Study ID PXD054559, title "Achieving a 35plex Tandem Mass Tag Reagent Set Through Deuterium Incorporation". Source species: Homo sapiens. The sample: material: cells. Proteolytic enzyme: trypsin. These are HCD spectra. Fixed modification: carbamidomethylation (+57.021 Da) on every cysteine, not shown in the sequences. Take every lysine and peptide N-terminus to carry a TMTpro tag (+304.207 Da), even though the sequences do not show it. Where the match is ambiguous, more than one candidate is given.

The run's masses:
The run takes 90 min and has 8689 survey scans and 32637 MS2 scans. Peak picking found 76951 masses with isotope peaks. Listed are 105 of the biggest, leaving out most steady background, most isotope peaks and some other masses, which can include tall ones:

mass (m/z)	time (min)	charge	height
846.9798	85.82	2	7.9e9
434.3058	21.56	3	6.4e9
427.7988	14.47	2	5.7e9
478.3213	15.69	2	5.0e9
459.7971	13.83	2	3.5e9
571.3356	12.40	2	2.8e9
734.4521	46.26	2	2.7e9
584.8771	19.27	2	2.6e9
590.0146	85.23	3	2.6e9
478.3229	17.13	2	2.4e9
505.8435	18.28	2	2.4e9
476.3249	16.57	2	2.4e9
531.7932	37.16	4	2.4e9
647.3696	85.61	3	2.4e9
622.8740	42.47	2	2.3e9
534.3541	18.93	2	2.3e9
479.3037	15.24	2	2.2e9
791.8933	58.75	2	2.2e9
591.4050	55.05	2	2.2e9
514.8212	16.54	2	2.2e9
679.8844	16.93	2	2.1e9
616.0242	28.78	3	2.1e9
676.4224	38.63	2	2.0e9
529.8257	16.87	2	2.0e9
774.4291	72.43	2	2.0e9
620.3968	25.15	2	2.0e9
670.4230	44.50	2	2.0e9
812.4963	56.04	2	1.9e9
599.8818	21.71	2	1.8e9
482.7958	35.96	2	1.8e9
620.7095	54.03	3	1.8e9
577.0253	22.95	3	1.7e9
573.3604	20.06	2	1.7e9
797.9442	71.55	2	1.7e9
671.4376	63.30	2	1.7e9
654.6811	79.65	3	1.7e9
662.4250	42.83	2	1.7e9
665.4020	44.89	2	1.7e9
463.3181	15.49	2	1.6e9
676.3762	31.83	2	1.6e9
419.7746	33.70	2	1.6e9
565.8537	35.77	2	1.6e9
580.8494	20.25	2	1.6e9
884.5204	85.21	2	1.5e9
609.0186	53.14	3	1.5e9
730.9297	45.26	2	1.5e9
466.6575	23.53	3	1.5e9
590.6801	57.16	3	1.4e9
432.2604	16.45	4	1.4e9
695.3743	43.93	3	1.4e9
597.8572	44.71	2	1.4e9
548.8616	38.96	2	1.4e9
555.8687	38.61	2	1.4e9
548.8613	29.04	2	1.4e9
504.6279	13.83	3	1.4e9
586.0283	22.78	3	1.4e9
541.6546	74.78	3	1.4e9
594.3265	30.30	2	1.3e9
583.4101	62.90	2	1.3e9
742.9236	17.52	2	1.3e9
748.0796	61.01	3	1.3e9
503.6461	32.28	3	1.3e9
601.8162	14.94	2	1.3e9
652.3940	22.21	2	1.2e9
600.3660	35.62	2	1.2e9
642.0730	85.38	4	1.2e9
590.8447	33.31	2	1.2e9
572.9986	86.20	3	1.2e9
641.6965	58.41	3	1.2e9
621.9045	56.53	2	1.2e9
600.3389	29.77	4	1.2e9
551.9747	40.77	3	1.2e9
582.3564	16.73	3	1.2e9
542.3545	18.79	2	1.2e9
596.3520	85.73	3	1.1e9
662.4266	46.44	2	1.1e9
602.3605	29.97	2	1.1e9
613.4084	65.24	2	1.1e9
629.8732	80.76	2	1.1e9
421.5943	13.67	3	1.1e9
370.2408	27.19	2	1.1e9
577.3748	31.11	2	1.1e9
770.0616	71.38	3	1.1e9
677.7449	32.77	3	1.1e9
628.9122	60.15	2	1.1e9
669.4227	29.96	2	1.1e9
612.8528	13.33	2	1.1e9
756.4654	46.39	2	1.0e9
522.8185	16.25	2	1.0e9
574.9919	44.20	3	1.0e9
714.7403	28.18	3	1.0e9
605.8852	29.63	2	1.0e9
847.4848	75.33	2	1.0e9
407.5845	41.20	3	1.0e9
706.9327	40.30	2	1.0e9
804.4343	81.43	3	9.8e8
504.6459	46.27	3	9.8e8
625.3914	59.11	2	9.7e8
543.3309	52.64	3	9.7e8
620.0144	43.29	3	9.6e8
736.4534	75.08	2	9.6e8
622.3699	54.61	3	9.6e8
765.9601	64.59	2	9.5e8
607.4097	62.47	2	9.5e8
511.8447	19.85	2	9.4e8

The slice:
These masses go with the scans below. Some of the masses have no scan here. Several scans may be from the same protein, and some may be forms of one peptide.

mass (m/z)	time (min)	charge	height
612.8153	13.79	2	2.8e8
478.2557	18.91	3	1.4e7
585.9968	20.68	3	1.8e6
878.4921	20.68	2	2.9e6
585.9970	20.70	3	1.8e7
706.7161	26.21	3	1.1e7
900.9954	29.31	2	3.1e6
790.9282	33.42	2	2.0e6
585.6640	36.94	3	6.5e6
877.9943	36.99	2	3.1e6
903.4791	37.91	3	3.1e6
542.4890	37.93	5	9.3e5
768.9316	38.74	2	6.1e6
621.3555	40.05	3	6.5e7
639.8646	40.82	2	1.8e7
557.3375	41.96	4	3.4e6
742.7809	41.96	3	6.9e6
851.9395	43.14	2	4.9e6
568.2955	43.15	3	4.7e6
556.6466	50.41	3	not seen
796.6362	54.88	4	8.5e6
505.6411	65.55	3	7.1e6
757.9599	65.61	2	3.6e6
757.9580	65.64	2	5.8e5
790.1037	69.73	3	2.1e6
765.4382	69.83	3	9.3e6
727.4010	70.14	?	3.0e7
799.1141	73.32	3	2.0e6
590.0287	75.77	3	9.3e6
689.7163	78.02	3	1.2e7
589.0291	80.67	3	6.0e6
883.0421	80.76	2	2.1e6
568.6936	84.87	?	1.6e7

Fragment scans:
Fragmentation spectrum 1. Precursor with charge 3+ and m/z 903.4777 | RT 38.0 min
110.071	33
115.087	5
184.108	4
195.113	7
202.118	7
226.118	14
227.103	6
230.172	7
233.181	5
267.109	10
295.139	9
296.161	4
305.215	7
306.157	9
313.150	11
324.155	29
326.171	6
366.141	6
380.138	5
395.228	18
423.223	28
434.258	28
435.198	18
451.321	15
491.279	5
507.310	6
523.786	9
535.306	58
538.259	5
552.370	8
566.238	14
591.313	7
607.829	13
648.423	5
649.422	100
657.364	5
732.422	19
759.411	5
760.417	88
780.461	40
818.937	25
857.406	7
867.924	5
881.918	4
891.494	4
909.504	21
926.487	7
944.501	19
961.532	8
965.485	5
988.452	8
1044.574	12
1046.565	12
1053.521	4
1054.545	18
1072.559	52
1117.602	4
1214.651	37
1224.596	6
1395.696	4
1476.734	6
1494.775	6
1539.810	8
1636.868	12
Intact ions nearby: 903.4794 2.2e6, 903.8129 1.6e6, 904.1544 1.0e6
Matched peaks: 110.07 (imm(H)) | 195.11 (int(PP)) | 226.12 (int(PQ)) | 227.10 (int(PE)) | 267.11 (int(HE)) | 295.14 (int(QPS-H2O)) | 305.22 (cleaved tag) | 306.16 (int(PAH)) | 313.15 (int(QPS)) | 324.16 (int(PPE)) | 326.17 (int(PEV)) | 423.22 (int(PPEV)) | 434.26 (b1) | 435.20 (int(PAHE)) | 451.32 (y1) | 507.31 (a2) | 523.79 (y6^2) | 535.31 (b2) | 538.26 (int(PQPSQ)) | 552.37 (y2) | 566.24 (int(PAHEM)) | 591.31 (int(PPEVPA)) | 607.83 (y8^2) | 649.42 (y3) | 657.36 (y9^2) | 732.42 (a4) | 760.42 (b4) | 780.46 (y4) | 818.94 (y12^2) | 891.49 (y5-H2O) | 909.50 (y5) | 926.49 (y14^2) | 944.50 (b6) | 1046.57 (y6) | 1054.55 (b7-H2O) | 1072.56 (b7) | 1117.60 (y7) | 1214.65 (y8) | 1395.70 (b10) | 1494.78 (b11) | 1539.81 (y11) | 1636.87 (y12)
Peptide matches:
1. ETPQPSQPPEVPAHEMPTK (99%)
Source protein: Centrosomal protein of 170 kDa protein B (CEP170B, Q9Y4F5)

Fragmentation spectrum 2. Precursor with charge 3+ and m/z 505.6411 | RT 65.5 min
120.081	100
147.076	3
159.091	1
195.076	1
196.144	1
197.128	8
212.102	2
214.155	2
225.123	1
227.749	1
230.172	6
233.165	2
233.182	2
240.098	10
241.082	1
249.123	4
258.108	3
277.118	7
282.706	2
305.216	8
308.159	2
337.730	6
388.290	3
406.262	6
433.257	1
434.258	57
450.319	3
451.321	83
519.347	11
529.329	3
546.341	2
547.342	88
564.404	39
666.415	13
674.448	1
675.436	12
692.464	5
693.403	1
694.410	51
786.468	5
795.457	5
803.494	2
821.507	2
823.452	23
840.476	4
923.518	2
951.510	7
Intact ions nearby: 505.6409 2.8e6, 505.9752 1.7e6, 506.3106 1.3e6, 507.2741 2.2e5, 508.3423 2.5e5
Matched peaks: 120.08 (imm(F)) | 240.10 (int(EQ-H2O)) | 249.12 (int(FE-CO)) | 258.11 (int(EQ)) | 277.12 (int(FE)) | 282.71 (y2^2) | 305.22 (cleaved tag) | 406.26 (a1) | 434.26 (b1) | 451.32 (y1) | 519.35 (a2) | 529.33 (b2-H2O) | 547.34 (b2) | 564.40 (y2) | 666.42 (a3) | 675.44 (y3-NH3) | 692.46 (y3) | 694.41 (b3) | 795.46 (a4) | 803.49 (y4-H2O) | 821.51 (y4) | 823.45 (b4) | 923.52 (a5) | 951.51 (b5)
Peptide matches:
1. ELFEQLK (98%)
Source protein: GON-4-like protein (GON4L, Q3T8J9) (or a close relative)

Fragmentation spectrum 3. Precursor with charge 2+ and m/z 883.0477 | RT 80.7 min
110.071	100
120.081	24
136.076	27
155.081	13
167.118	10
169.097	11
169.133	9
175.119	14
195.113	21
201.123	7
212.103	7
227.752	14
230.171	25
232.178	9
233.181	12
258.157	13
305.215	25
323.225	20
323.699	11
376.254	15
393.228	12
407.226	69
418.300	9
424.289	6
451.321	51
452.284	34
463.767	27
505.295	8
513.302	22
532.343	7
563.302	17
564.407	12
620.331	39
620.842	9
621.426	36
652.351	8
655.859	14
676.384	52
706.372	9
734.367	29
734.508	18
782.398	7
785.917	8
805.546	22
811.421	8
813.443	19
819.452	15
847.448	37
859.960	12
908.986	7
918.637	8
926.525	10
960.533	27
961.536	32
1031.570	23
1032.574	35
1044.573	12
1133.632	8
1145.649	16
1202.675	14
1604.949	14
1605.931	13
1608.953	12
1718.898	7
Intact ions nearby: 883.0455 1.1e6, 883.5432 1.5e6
Matched peaks: 305.22 (cleaved tag) | 376.25 (b1) | 451.32 (y1) | 505.30 (b2) | 564.41 (y2) | 620.33 (b3) | 621.43 (y3) | 706.37 (a4) | 734.37 (b4) | 734.51 (y4) | 805.55 (y5) | 819.45 (a5) | 847.45 (b5) | 918.64 (y6) | 960.53 (b6) | 961.54 (b6 M+1) | 1031.57 (b7)
Peptide matches:
1. AEDNLLALGLK (90%)
Source protein: GON-4-like protein (GON4L, Q3T8J9) (or a close relative)

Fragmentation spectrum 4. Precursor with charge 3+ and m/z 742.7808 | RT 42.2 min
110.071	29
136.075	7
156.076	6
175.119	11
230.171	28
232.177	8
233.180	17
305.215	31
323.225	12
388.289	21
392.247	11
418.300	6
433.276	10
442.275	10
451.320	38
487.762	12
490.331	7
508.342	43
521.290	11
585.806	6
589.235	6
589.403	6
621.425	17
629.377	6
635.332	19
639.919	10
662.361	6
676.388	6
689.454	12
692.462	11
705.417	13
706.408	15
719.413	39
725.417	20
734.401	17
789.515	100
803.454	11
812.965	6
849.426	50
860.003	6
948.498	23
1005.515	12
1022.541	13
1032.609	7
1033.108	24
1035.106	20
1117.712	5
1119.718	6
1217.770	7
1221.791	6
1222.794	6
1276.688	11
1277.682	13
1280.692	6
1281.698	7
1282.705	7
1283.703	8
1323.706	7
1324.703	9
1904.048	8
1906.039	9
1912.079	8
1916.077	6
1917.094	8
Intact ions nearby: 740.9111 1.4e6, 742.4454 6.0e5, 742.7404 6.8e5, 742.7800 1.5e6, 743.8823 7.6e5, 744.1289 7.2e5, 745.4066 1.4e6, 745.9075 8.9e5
Matched peaks: 305.22 (cleaved tag) | 392.25 (b1) | 451.32 (y1) | 490.33 (y2-H2O) | 508.34 (y2) | 521.29 (b2) | 589.40 (int(VGK)) | 621.43 (y3) | 635.33 (b3) | 639.92 (y7^2) | 689.45 (y8^2) | 692.46 (y4) | 706.41 (a4) | 719.41 (b8^2) | 734.40 (b4) | 789.52 (y5) | 803.45 (b10^2) | 849.43 (b5) | 860.00 (b11^2) | 948.50 (b6) | 1005.52 (b7)
Peptide matches:
1. SENVDVGKPALGK (99%)
Source protein: Protein ELYS (AHCTF1, Q8WYP5)

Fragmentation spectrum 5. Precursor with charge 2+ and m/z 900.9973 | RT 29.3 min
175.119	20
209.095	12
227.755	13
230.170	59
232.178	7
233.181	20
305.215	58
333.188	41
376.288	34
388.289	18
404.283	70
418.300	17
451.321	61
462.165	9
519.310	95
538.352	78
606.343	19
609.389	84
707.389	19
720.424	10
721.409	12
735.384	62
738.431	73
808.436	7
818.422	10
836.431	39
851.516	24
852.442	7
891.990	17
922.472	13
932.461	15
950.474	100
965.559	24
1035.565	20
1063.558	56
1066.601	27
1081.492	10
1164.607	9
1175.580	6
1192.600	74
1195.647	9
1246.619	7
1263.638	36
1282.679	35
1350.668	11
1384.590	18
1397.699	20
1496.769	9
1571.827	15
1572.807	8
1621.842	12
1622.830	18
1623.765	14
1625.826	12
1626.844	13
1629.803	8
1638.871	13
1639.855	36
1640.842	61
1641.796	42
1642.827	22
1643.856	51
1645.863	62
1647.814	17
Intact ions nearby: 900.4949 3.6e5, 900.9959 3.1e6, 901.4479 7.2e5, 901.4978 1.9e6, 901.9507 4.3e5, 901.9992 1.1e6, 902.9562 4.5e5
Matched peaks: 305.22 (cleaved tag) | 376.29 (a1) | 404.28 (b1) | 451.32 (y1) | 519.31 (b2) | 538.35 (y2) | 606.34 (b3) | 609.39 (y3) | 707.39 (a4) | 720.42 (y4-H2O) | 721.41 (y4-NH3) | 735.38 (b4) | 738.43 (y4) | 808.44 (a5) | 818.42 (b5-H2O) | 836.43 (b5) | 851.52 (y5) | 891.99 (precursor-H2O^2) | 932.46 (b6-H2O) | 950.47 (b6) | 965.56 (y6) | 1035.57 (a7) | 1063.56 (b7) | 1066.60 (y7) | 1164.61 (a8) | 1175.58 (b8-NH3) | 1192.60 (b8) | 1195.65 (y8) | 1246.62 (b9-NH3) | 1263.64 (b9) | 1282.68 (y9) | 1350.67 (b10) | 1397.70 (y10)
Peptide matches:
1. VDSETNIEASK (99%)
Source protein: Histone-lysine N-methyltransferase SETD2 (SETD2, Q9BYW2)

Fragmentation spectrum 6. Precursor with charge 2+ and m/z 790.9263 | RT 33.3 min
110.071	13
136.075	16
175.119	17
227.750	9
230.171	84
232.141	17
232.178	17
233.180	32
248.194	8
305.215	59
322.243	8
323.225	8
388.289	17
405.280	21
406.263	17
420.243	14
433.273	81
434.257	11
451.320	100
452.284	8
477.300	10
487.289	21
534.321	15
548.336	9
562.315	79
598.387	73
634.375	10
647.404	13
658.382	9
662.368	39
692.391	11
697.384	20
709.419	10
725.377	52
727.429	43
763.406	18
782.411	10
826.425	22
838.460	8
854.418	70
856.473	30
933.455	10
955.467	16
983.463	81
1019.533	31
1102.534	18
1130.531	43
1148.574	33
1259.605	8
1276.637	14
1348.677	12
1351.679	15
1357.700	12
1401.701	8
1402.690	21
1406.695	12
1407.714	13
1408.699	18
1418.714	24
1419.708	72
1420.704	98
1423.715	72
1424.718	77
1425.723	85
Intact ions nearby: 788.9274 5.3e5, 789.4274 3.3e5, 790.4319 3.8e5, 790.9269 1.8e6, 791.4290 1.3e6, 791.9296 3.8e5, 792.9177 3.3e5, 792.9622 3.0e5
Matched peaks: 136.08 (imm(Y)) | 305.22 (cleaved tag) | 405.28 (a1) | 433.27 (b1) | 451.32 (y1) | 534.32 (a2) | 562.32 (b2) | 598.39 (y2) | 697.38 (a3) | 709.42 (y3-H2O) | 725.38 (b3) | 727.43 (y3) | 782.41 (precursor-NH3^2) | 826.43 (a4) | 838.46 (y4-H2O) | 854.42 (b4) | 856.47 (y4) | 955.47 (a5) | 983.46 (b5) | 1019.53 (y5) | 1102.53 (a6) | 1130.53 (b6) | 1148.57 (y6)
Peptide matches:
1. QEYEEFK (99%)
Source protein: Kinesin-like protein KIF15 (KIF15, Q9NS87)

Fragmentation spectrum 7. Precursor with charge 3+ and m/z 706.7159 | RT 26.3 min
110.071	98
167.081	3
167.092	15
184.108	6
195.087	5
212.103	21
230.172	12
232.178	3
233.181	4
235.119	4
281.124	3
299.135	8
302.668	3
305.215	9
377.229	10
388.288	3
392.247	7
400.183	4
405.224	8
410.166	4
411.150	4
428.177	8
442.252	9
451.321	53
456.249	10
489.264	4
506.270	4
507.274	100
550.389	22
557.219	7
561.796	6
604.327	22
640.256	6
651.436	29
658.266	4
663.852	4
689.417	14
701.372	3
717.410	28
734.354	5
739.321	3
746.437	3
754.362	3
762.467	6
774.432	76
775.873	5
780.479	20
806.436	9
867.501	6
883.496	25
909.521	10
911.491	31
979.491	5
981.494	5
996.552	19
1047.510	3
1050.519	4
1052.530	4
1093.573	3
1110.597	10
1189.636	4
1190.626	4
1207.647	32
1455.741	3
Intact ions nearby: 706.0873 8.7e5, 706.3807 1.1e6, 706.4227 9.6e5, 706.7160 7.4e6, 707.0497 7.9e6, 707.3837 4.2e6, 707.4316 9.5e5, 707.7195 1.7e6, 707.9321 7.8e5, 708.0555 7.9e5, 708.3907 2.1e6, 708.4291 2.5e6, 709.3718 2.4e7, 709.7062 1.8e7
Matched peaks: 110.07 (imm(H)) | 167.09 (int(GH-CO)) | 184.11 (int(PN-CO)) | 195.09 (int(GH)) | 212.10 (int(PN)) | 235.12 (int(HP)) | 281.12 (int(PNS-H2O)) | 299.14 (int(PNS)) | 305.22 (cleaved tag) | 392.25 (b1) | 405.22 (int(PLGH)) | 428.18 (int(PNSE)) | 451.32 (y1) | 456.25 (b6^2) | 489.26 (b2-H2O) | 507.27 (b2) | 550.39 (y2) | 557.22 (int(PNSEE)) | 561.80 (b8^2) | 604.33 (b3) | 651.44 (y3) | 658.27 (int(PNSEET)) | 663.85 (y9-H2O^2) | 689.42 (a4) | 701.37 (y10^2) | 717.41 (b4) | 734.35 (b11^2) | 746.44 (a5) | 762.47 (y4-H2O) | 774.43 (b5) | 775.87 (b12-H2O^2) | 780.48 (y4) | 806.44 (y12^2) | 883.50 (a6) | 909.52 (y5) | 911.49 (b6) | 996.55 (y6) | 1093.57 (y7-NH3) | 1110.60 (y7) | 1189.64 (y8-H2O) | 1190.63 (y8-NH3) | 1207.65 (y8)
Peptide matches:
1. SDPLGHPNSEETVK (99%)
Source protein: Histone-lysine N-methyltransferase SETD2 (SETD2, Q9BYW2)

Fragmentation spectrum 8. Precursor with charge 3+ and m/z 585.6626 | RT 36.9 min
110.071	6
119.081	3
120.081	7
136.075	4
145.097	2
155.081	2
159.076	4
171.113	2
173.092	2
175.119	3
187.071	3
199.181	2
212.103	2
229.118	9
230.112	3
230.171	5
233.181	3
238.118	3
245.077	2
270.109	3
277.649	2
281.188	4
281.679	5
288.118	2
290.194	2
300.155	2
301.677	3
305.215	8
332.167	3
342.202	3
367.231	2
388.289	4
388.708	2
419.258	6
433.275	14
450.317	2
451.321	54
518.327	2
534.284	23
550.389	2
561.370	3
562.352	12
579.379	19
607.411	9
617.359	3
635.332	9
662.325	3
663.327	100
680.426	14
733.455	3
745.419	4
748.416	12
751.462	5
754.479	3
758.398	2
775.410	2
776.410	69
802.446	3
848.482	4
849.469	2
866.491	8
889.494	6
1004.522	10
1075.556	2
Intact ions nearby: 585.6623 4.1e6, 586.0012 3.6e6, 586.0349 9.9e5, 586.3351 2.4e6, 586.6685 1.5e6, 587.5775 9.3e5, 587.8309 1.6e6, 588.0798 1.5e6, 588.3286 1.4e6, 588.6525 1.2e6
Matched peaks: 145.10 (int(AT-CO)) | 155.08 (int(AT-H2O)) | 159.08 (int(DA-CO)) | 173.09 (int(AT)) | 187.07 (int(DA)) | 212.10 (int(TQ-H2O)) | 229.12 (int(ID)) | 230.11 (int(TQ)) | 245.08 (int(DE)) | 270.11 (int(DAT-H2O)) | 281.68 (y2-NH3^2) | 288.12 (int(DAT)) | 290.19 (y2^2) | 300.16 (int(IDA)) | 305.22 (cleaved tag) | 342.20 (int(IID)) | 367.23 (y4-H2O^2) | 419.26 (b1) | 451.32 (y1) | 534.28 (b2) | 561.37 (y2-H2O) | 562.35 (y2-NH3) | 579.38 (y2) | 635.33 (a3) | 663.33 (b3) | 680.43 (y3) | 733.46 (y4-H2O) | 748.42 (a4) | 751.46 (y4) | 758.40 (b4-H2O) | 776.41 (b4) | 848.48 (y5-H2O) | 849.47 (y5-NH3) | 866.49 (y5) | 889.49 (b5) | 1004.52 (b6) | 1075.56 (b7)
Peptide matches:
1. NDEIIDATQK (99%)
Source protein: Histone-lysine N-methyltransferase SETD2 (SETD2, Q9BYW2)

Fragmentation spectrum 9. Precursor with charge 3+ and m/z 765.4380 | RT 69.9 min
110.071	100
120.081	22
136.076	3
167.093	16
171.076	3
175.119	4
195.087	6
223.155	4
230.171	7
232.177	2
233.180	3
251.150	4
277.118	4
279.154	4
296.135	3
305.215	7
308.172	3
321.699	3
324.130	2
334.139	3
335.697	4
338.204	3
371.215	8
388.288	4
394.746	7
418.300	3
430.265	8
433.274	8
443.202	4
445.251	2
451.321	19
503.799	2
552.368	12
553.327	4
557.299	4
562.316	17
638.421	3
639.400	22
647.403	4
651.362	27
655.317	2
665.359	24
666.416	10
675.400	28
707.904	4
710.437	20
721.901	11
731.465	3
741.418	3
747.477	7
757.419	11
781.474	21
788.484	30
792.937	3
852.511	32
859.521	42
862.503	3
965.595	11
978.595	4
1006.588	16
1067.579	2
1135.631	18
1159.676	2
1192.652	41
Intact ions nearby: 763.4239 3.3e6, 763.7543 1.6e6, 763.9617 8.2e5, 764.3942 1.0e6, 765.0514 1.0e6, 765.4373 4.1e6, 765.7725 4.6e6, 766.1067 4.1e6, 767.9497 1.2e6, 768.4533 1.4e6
Matched peaks: 110.07 (imm(H)) | 120.08 (imm(F)) | 167.09 (int(GH-CO)) | 195.09 (int(GH)) | 223.16 (int(HL-CO)) | 251.15 (int(HL)) | 277.12 (int(FE)) | 305.22 (cleaved tag) | 308.17 (int(GHL)) | 324.13 (int(EGH)) | 334.14 (int(FEG)) | 433.27 (b1) | 451.32 (y1) | 552.37 (y2) | 562.32 (b2) | 639.40 (y3) | 647.40 (a3) | 665.36 (b9^2) | 675.40 (b3) | 710.44 (y4) | 721.90 (b10^2) | 757.42 (b11^2) | 781.47 (y5) | 788.48 (b4) | 792.94 (b12^2) | 852.51 (y6) | 859.52 (b5) | 965.60 (y7) | 978.60 (a6) | 1006.59 (b6) | 1135.63 (b7) | 1159.68 (y9) | 1192.65 (b8)
Peptide matches:
1. QEILAFEGHLAAASTK (99%)
Source protein: Integrator complex subunit 1 (INTS1, Q8N201)

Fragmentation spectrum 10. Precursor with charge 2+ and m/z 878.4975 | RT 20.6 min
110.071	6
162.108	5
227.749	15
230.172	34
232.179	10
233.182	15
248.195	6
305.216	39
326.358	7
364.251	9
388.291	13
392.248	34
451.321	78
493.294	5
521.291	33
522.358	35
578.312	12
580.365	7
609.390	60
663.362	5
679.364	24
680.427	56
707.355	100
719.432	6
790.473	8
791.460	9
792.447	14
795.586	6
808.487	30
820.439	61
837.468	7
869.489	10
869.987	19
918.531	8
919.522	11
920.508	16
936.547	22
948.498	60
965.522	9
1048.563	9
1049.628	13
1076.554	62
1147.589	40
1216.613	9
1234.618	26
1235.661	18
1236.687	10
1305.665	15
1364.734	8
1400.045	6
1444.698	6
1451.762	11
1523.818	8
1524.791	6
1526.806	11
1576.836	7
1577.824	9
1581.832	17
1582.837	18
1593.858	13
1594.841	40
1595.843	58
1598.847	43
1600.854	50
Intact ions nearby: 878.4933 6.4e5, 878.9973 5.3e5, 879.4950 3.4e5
Matched peaks: 305.22 (cleaved tag) | 364.25 (a1) | 392.25 (b1) | 451.32 (y1) | 493.29 (a2) | 521.29 (b2) | 522.36 (y2) | 578.31 (b3) | 609.39 (y3) | 679.36 (a4) | 680.43 (y4) | 707.36 (b4) | 790.47 (y5-H2O) | 791.46 (y5-NH3) | 792.45 (a5) | 808.49 (y5) | 820.44 (b5) | 869.49 (precursor-H2O^2) | 869.99 (precursor-NH3^2) | 918.53 (y6-H2O) | 919.52 (y6-NH3) | 920.51 (a6) | 936.55 (y6) | 948.50 (b6) | 1048.56 (a7) | 1049.63 (y7) | 1076.55 (b7) | 1147.59 (b8) | 1216.61 (b9-H2O) | 1234.62 (b9) | 1305.67 (b10) | 1364.73 (y10)
Peptide matches:
1. SEGELQQASAK (90%)
Source protein: Golgin subfamily A member 4 (GOLGA4, Q13439)

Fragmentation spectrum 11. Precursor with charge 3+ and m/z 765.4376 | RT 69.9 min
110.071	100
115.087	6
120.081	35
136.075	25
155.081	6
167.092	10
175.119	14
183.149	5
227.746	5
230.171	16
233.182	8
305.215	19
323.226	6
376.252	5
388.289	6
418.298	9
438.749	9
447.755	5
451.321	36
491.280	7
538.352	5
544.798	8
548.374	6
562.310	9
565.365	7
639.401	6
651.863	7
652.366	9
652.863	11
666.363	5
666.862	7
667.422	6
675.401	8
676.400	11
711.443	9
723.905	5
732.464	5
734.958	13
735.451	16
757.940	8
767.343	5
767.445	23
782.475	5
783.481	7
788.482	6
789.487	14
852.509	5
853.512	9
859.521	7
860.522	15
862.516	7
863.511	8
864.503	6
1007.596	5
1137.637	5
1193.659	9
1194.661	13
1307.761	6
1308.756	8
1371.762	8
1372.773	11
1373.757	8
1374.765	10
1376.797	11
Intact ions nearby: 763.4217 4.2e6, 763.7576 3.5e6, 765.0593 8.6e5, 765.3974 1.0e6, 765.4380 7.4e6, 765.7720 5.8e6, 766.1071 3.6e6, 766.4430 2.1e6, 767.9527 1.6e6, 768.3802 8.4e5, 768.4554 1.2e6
Same precursor as scan 9 and at about the same time. The peaks in common include scan 9's b2, b3, b4, b5, y1, y3 and y6.
Matched peaks: 110.07 (imm(H)) | 120.08 (imm(F)) | 305.22 (cleaved tag) | 451.32 (y1) | 562.31 (b2) | 639.40 (y3) | 675.40 (b3) | 788.48 (b4) | 852.51 (y6) | 859.52 (b5)
Peptide matches:
1. QEILAFEGHLAAASTK (90%)
Source protein: Integrator complex subunit 1 (INTS1, Q8N201)

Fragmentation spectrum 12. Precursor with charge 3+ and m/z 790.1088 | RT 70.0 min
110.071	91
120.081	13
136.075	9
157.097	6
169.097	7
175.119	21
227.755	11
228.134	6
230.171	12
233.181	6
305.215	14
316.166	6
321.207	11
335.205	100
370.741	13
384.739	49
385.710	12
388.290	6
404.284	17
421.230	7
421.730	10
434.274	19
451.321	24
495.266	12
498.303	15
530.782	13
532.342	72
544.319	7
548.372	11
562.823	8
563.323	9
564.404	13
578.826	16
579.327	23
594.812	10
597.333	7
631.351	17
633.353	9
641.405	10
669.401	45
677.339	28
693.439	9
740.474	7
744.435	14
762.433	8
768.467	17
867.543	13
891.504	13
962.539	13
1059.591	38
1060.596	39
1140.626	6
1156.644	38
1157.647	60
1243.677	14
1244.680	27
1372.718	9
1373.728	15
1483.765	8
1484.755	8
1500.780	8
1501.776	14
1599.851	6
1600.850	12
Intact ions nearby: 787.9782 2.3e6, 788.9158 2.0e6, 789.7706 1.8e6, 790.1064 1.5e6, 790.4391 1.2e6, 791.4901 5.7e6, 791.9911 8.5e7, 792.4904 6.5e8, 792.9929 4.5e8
Matched peaks: 110.07 (imm(H)) | 120.08 (imm(F)) | 169.10 (int(PA)) | 175.12 (y1) | 228.13 (int(VQ)) | 305.22 (cleaved tag) | 316.17 (int(PAF)) | 335.21 (b3^2) | 384.74 (b4^2) | 404.28 (b1) | 434.27 (b5^2) | 498.30 (b6^2) | 532.34 (b2) | 544.32 (y5) | 562.82 (b7^2) | 563.32 (b7^2 M+1) | 578.83 (y11^2) | 579.33 (y11^2 M+1) | 597.33 (b8-H2O^2) | 631.35 (y6) | 641.41 (a3) | 669.40 (b3) | 740.47 (a4) | 744.44 (y7) | 768.47 (b4) | 867.54 (b5) | 891.50 (y8) | 962.54 (y9) | 1059.59 (y10) | 1060.60 (y10 M+1) | 1156.64 (y11) | 1157.65 (y11 M+1) | 1243.68 (y12) | 1244.68 (y12 M+1) | 1372.72 (y13) | 1373.73 (y13 M+1) | 1483.77 (y14-NH3) | 1500.78 (y14) | 1501.78 (y14 M+1) | 1599.85 (y15) | 1600.85 (y15 M+1)
Peptide matches:
1. VQHVVQESPPAFLSGLAQR selected as M+1 (90%)

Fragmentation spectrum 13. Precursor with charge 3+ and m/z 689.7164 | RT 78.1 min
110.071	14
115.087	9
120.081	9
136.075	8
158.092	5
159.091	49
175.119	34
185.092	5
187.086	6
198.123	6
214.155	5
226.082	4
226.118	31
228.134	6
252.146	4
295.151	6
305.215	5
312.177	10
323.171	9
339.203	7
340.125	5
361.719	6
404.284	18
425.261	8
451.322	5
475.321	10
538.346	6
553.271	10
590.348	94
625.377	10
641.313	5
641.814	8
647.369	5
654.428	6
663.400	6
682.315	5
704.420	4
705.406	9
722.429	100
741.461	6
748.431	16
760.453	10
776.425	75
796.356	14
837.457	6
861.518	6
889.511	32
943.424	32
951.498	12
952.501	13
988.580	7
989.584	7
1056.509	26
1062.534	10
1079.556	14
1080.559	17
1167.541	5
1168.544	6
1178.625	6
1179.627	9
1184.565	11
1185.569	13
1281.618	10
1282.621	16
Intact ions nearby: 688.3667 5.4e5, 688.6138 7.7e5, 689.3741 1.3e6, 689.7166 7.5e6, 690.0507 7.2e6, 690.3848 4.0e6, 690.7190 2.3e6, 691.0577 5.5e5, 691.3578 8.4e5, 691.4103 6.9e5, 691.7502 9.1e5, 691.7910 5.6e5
Matched peaks: 110.07 (imm(H)) | 158.09 (y1-NH3) | 159.09 (imm(W)) | 175.12 (y1) | 185.09 (int(PS)) | 228.13 (int(VQ)) | 295.15 (y2-NH3) | 305.22 (cleaved tag) | 312.18 (y2) | 361.72 (y6^2) | 404.28 (b1) | 425.26 (y3) | 475.32 (b2) | 538.35 (y4) | 590.35 (b3) | 625.38 (y5) | 704.42 (y6-H2O) | 705.41 (y6-NH3) | 722.43 (y6) | 748.43 (a4) | 776.43 (b4) | 837.46 (y7) | 861.52 (a5) | 889.51 (b5) | 951.50 (y8) | 952.50 (y8 M+1) | 988.58 (b6) | 989.58 (b6 M+1) | 1062.53 (y9-NH3) | 1079.56 (y9) | 1080.56 (y9 M+1) | 1178.63 (y10)
Peptide matches:
1. VADWLVQNDPSLLHR (99%)
Source protein: Centrosomal protein of 170 kDa protein B (CEP170B, Q9Y4F5)

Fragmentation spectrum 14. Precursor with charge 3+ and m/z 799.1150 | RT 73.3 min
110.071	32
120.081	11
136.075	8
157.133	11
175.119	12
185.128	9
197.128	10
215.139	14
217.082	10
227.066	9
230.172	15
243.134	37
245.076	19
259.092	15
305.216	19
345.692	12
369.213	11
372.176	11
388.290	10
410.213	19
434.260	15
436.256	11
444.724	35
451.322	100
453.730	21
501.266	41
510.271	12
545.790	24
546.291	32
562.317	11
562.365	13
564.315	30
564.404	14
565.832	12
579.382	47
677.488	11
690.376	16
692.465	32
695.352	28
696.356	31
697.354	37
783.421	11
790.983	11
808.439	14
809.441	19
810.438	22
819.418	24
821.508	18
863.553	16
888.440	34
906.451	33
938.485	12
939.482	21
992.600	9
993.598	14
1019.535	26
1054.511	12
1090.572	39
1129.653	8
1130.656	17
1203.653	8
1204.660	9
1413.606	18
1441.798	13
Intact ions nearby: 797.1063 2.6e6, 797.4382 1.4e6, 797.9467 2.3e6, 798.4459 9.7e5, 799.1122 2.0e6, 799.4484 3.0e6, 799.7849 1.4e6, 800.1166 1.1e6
Matched peaks: 305.22 (cleaved tag) | 372.18 (int(LEE)) | 434.26 (b1) | 451.32 (y1) | 562.32 (b2) | 579.38 (y2) | 690.38 (b3) | 692.47 (y3) | 819.42 (b4) | 821.51 (y4) | 888.44 (b5-H2O) | 906.45 (b5) | 1019.54 (b6) | 1090.57 (b7) | 1203.65 (b8) | 1204.66 (b8 M+1)
Peptide matches:
1. EQQESLALEELELQK (99%)
Source protein: Golgin subfamily A member 4 (GOLGA4, Q13439)

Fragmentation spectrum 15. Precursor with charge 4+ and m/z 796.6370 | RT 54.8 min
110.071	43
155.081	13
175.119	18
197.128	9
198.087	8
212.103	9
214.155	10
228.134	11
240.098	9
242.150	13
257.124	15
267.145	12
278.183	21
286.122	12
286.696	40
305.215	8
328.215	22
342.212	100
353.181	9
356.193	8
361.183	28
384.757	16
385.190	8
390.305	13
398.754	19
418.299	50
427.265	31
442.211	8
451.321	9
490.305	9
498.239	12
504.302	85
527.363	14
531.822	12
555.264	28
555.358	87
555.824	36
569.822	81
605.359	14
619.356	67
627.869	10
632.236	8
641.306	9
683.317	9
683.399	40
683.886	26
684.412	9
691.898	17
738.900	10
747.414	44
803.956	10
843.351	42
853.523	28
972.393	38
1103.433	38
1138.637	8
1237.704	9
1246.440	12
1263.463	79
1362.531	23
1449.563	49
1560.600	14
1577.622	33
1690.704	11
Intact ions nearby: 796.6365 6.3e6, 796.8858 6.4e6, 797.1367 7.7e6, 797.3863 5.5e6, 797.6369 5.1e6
Matched peaks: 110.07 (imm(H)) | 155.08 (int(GP)) | 175.12 (y1) | 212.10 (int(GPG)) | 214.16 (int(QI-CO)) | 228.13 (int(VQ)) | 242.15 (int(QI)) | 257.12 (int(QQ)) | 278.18 (b2^2) | 286.12 (int(PGM)) | 305.22 (cleaved tag) | 342.21 (b3^2) | 356.19 (int(VQQ)) | 361.18 (y3) | 385.19 (int(PGMV)) | 390.31 (a1) | 398.75 (b4^2) | 418.30 (b1) | 427.27 (b5^2) | 498.24 (y4) | 504.30 (b7^2) | 527.36 (a2) | 555.26 (y5) | 555.36 (b2) | 569.82 (b8^2) | 619.36 (b9^2) | 632.24 (y10^2) | 641.31 (int(PGMVQQ)) | 683.32 (y6) | 738.90 (b11-NH3^2) | 747.41 (b11^2) | 803.96 (b12^2) | 843.35 (y7) | 853.52 (b5) | 972.39 (y8) | 1103.43 (y9) | 1138.64 (b8) | 1237.70 (b9) | 1246.44 (y10-NH3) | 1263.46 (y10) | 1362.53 (y11) | 1449.56 (y12) | 1560.60 (y13-NH3) | 1577.62 (y13) | 1690.70 (y14)
Peptide matches:
1. IHQIGPGMVQQIQSVCMECQGHGER (99%)
Source protein: DnaJ homolog subfamily A member 1 (DNAJA1, P31689)

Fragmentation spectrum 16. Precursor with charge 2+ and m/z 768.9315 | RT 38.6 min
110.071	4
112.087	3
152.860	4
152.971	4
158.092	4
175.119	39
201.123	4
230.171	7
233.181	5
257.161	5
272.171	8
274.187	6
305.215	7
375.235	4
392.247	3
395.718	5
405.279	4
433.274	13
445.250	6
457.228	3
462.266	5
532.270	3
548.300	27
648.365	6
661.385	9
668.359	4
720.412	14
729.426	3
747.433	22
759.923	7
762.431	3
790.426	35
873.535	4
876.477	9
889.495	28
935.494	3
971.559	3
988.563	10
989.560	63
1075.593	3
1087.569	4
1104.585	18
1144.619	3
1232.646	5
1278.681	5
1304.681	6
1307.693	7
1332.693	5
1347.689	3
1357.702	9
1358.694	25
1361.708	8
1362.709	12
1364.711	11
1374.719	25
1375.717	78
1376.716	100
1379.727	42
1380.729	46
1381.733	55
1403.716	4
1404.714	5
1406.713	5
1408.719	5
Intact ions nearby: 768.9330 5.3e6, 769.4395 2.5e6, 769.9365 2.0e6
Matched peaks: 112.09 (imm(R-NH3)) | 158.09 (y1-NH3) | 175.12 (y1) | 257.16 (y2-NH3) | 274.19 (y2) | 305.22 (cleaved tag) | 375.24 (y3) | 405.28 (a1) | 433.27 (b1) | 457.23 (int(DLEV)) | 462.27 (y4) | 532.27 (y5-NH3) | 548.30 (b2) | 648.37 (y6) | 661.39 (b3) | 729.43 (y7-H2O) | 747.43 (y7) | 759.92 (precursor-H2O^2) | 762.43 (a4) | 790.43 (b4) | 876.48 (y8) | 889.50 (b5) | 971.56 (y9-H2O) | 988.56 (b6) | 989.56 (y9) | 1075.59 (b7) | 1087.57 (y10-NH3) | 1104.59 (y10) | 1144.62 (b8-H2O)
Peptide matches:
1. QDLEVVSSTVR (99%)
Source protein: Integrator complex subunit 1 (INTS1, Q8N201)

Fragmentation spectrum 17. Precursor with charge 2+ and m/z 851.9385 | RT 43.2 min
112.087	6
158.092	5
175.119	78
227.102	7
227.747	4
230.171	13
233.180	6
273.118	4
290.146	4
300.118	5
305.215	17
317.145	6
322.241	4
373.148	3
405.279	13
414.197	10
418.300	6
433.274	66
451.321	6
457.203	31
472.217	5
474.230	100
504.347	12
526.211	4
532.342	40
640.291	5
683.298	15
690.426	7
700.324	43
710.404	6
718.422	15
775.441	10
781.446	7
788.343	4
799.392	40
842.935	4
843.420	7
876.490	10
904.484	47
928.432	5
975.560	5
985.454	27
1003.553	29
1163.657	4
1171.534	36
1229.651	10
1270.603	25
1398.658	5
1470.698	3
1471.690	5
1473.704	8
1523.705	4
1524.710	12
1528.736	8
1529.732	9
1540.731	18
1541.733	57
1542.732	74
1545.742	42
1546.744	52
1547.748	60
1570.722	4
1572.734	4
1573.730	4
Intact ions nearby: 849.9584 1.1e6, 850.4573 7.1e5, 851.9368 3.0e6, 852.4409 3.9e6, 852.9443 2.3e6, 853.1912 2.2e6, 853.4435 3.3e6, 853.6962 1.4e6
Matched peaks: 112.09 (imm(R-NH3)) | 158.09 (y1-NH3) | 175.12 (y1) | 227.10 (int(PE)) | 273.12 (y2-NH3) | 290.15 (y2) | 300.12 (int(PSD)) | 305.22 (cleaved tag) | 373.15 (int(WGE)) | 405.28 (a1) | 433.27 (b1) | 457.20 (y4-NH3) | 472.22 (int(VWGE)) | 474.23 (y4) | 504.35 (a2) | 526.21 (int(PEPSD)) | 532.34 (b2) | 683.30 (y6-NH3) | 690.43 (a3) | 700.32 (y6) | 718.42 (b3) | 775.44 (b4) | 799.39 (y7) | 842.94 (precursor-H2O^2) | 843.42 (precursor-NH3^2) | 876.49 (a5) | 904.48 (b5) | 928.43 (y8) | 975.56 (a6) | 985.45 (y9) | 1003.55 (b6) | 1171.53 (y10) | 1229.65 (b8) | 1270.60 (y11)
Peptide matches:
1. QVWGEVPEPSDR (99%)
Source protein: Ubiquinol-cytochrome c reductase complex assembly factor 4 (UQCC4, Q4G0I0)

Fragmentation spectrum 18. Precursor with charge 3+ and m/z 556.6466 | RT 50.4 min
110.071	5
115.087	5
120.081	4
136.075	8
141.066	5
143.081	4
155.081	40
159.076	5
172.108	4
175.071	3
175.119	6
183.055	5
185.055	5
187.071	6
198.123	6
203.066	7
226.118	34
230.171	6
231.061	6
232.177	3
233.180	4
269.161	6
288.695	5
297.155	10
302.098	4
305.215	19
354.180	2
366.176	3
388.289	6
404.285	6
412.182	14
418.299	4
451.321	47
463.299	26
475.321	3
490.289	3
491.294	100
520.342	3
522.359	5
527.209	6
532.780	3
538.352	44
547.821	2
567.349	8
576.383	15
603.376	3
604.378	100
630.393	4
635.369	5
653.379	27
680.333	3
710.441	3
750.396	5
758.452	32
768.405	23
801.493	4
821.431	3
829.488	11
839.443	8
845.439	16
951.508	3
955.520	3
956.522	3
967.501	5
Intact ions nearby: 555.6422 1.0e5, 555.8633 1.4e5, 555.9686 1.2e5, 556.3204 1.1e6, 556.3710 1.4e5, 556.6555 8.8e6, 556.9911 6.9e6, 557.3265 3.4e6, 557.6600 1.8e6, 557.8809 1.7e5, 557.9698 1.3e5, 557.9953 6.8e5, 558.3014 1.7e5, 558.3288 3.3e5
Matched peaks: 115.09 (int(AA-CO)) | 143.08 (int(AA)) | 155.08 (int(PG)) | 159.08 (int(AD-CO)) | 175.07 (int(DS-CO)) | 185.06 (int(DS-H2O)) | 187.07 (int(AD)) | 203.07 (int(DS)) | 226.12 (int(PGA)) | 231.06 (int(DD)) | 297.16 (int(PGAA)) | 302.10 (int(ADD)) | 305.22 (cleaved tag) | 412.18 (int(PGAAD)) | 451.32 (y1) | 463.30 (a1) | 491.29 (b1) | 520.34 (y2-H2O) | 527.21 (int(PGAADD)) | 532.78 (y8^2) | 538.35 (y2) | 576.38 (a2) | 604.38 (b2) | 635.37 (y3-H2O) | 653.38 (y3) | 750.40 (y4-H2O) | 758.45 (b4) | 768.41 (y4) | 801.49 (a5) | 821.43 (y5-H2O) | 829.49 (b5) | 839.44 (y5) | 967.50 (y7)
Peptide matches:
1. WIPGAADDSK (99%)
Source protein: Protein ELYS (AHCTF1, Q8WYP5)

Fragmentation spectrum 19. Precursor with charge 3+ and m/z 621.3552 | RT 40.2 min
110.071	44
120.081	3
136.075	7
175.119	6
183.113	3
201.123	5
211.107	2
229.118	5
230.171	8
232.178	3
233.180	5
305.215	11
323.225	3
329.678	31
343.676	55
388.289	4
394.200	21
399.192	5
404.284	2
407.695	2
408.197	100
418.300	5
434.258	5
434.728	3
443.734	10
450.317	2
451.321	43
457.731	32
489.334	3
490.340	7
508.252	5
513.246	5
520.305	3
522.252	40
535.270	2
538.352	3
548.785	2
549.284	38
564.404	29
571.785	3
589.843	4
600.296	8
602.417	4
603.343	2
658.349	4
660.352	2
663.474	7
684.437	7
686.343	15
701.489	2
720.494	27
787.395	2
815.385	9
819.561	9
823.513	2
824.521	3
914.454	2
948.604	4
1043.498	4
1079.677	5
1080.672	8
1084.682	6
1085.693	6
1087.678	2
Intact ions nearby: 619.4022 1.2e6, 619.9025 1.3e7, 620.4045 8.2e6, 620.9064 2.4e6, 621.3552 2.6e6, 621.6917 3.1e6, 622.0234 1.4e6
Matched peaks: 110.07 (imm(H)) | 201.12 (int(EV-CO)) | 211.11 (int(EV-H2O)) | 229.12 (int(EV)) | 305.22 (cleaved tag) | 343.68 (b3^2) | 399.19 (b4-H2O^2) | 408.20 (b4^2) | 434.26 (b1) | 451.32 (y1) | 457.73 (b5^2) | 513.25 (b6-H2O^2) | 522.25 (b6^2) | 549.28 (b2) | 564.40 (y2) | 571.79 (b7^2) | 600.30 (b8^2) | 658.35 (a3) | 663.47 (y3) | 686.34 (b3) | 720.49 (y4) | 787.40 (a4) | 815.39 (b4) | 819.56 (y5) | 914.45 (b5) | 948.60 (y6) | 1043.50 (b6)
Peptide matches:
1. EDHEVEVGVLK (99%)
Source protein: Protein ELYS (AHCTF1, Q8WYP5)

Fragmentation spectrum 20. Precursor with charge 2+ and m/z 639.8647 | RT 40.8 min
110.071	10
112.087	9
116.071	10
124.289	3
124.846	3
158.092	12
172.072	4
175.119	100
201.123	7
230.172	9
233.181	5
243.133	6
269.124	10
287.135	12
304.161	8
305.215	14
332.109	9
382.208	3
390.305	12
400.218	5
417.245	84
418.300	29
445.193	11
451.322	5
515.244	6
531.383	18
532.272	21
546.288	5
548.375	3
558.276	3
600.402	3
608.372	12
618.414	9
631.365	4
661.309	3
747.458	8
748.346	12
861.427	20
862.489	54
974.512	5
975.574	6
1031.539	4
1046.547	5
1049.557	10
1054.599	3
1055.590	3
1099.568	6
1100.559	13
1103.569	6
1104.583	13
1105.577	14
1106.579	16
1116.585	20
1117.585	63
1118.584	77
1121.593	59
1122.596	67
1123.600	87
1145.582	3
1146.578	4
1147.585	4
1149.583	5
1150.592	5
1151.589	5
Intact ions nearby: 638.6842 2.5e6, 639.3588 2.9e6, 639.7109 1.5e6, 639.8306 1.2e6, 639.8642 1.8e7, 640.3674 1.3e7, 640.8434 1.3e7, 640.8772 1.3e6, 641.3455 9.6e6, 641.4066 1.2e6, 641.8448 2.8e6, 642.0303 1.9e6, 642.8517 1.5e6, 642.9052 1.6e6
Matched peaks: 112.09 (imm(R-NH3)) | 158.09 (y1-NH3) | 175.12 (y1) | 287.14 (y2-NH3) | 304.16 (y2) | 305.22 (cleaved tag) | 332.11 (int(SED)) | 390.31 (a1) | 400.22 (y3-NH3) | 417.25 (y3) | 418.30 (b1) | 445.19 (int(LSED)) | 515.24 (y4-NH3) | 531.38 (b2) | 532.27 (y4) | 600.40 (b3-H2O) | 618.41 (b3) | 661.31 (y5) | 747.46 (b4) | 748.35 (y6) | 861.43 (y7) | 862.49 (b5) | 975.57 (b6)
Peptide matches:
1. ILSEDIER (99%)
Source protein: Kinesin-like protein KIF15 (KIF15, Q9NS87)

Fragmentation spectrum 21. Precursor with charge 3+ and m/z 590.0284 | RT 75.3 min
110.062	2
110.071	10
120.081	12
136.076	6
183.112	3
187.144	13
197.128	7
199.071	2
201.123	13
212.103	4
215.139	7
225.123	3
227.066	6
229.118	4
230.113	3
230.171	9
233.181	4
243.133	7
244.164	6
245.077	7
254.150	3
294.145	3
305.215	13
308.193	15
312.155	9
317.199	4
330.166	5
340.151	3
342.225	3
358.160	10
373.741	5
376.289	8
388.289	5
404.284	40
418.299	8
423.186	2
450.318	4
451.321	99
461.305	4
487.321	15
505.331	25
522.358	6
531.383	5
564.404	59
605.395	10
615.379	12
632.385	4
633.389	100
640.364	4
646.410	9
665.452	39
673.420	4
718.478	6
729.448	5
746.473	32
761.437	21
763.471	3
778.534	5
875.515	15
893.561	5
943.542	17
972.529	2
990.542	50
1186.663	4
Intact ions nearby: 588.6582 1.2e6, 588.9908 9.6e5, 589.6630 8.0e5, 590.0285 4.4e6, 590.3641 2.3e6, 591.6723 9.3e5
Matched peaks: 187.14 (int(LT-CO)) | 197.13 (int(LT-H2O)) | 201.12 (int(DL-CO)) | 212.10 (int(TQ-H2O)) | 215.14 (int(LT)) | 225.12 (int(LE-H2O)) | 227.07 (int(ED-H2O)) | 229.12 (int(DL)) | 230.11 (int(TQ)) | 243.13 (int(LE)) | 245.08 (int(ED)) | 305.22 (cleaved tag) | 312.16 (int(DLT-H2O)) | 330.17 (int(DLT)) | 340.15 (int(LED-H2O)) | 358.16 (int(LED)) | 376.29 (a1) | 404.28 (b1) | 451.32 (y1) | 487.32 (b2-H2O) | 505.33 (b2) | 564.40 (y2) | 605.40 (a3) | 615.38 (b3-H2O) | 633.39 (b3) | 665.45 (y3) | 718.48 (a4) | 729.45 (b4-NH3) | 746.47 (b4) | 778.53 (y4) | 875.52 (b5) | 893.56 (y5) | 972.53 (b6-H2O) | 990.54 (b6) | 1186.66 (b8-H2O)
Peptide matches:
1. VTQLEDLTLK (99%)
Source protein: Kinesin-like protein KIF15 (KIF15, Q9NS87)

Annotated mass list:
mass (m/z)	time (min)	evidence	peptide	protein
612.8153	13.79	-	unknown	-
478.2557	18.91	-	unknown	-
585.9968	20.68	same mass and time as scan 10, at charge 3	SEGELQQASAK	GOLGA4
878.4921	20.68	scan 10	SEGELQQASAK	GOLGA4
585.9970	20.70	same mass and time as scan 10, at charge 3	SEGELQQASAK	GOLGA4
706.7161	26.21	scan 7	SDPLGHPNSEETVK	SETD2
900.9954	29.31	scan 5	VDSETNIEASK	SETD2
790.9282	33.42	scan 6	QEYEEFK	KIF15
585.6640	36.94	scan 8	NDEIIDATQK	SETD2
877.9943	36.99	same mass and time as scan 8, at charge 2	NDEIIDATQK	SETD2
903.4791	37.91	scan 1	ETPQPSQPPEVPAHEMPTK	CEP170B
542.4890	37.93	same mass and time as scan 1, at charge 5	ETPQPSQPPEVPAHEMPTK	CEP170B
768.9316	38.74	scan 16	QDLEVVSSTVR	INTS1
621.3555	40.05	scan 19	EDHEVEVGVLK	AHCTF1
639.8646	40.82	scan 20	ILSEDIER	KIF15
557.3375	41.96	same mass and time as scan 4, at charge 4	SENVDVGKPALGK	AHCTF1
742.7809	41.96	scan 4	SENVDVGKPALGK	AHCTF1
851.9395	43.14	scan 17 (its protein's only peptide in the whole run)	QVWGEVPEPSDR	UQCC4 (rests on one peptide)
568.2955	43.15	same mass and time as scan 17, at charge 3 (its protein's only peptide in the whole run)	QVWGEVPEPSDR	UQCC4 (rests on one peptide)
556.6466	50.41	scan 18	WIPGAADDSK	AHCTF1
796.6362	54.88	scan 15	IHQIGPGMVQQIQSVCMECQGHGER	DNAJA1
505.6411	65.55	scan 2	ELFEQLK	GON4L (or a close relative)
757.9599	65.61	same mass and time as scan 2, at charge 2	ELFEQLK	GON4L (or a close relative)
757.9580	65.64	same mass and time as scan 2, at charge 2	ELFEQLK	GON4L (or a close relative)
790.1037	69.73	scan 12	VQHVVQESPPAFLSGLAQR selected as M+1	-
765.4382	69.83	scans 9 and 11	QEILAFEGHLAAASTK	INTS1
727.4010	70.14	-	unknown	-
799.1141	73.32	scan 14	EQQESLALEELELQK	GOLGA4
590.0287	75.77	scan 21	VTQLEDLTLK	KIF15
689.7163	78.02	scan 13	VADWLVQNDPSLLHR	CEP170B
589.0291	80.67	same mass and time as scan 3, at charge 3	AEDNLLALGLK	GON4L (or a close relative)
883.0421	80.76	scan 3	AEDNLLALGLK	GON4L (or a close relative)
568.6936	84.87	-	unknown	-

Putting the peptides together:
- Scans 1 and 13: 2 peptides of Centrosomal protein of 170 kDa protein B (CEP170B, Q9Y4F5). These scans cover residues 232-250 and 314-328 of its 1589 residues.
- Scans 2 and 3: 2 peptides of GON-4-like protein (GON4L, Q3T8J9). These scans cover residues 649-655 and 829-839 of its 2241 residues. Each could also come from a close relative.
- Scans 4, 18 and 19: 3 peptides of Protein ELYS (AHCTF1, Q8WYP5). These scans cover residues 1242-1251, 1488-1498 and 2017-2029 of its 2266 residues.
- Scans 5, 7 and 8: 3 peptides of Histone-lysine N-methyltransferase SETD2 (SETD2, Q9BYW2). These scans cover residues 1178-1191, 1611-1620 and 1938-1948 of its 2564 residues.
- Scans 6, 20 and 21: 3 peptides of Kinesin-like protein KIF15 (KIF15, Q9NS87). These scans cover residues 439-448, 600-606 and 1051-1058 of its 1388 residues.
- Scans 9, 11 and 16: 2 peptides of Integrator complex subunit 1 (INTS1, Q8N201). These scans cover residues 804-819 and 1512-1522 of its 2190 residues.
- Scans 10 and 14: 2 peptides of Golgin subfamily A member 4 (GOLGA4, Q13439). These scans cover residues 530-544 and 789-799 of its 2230 residues.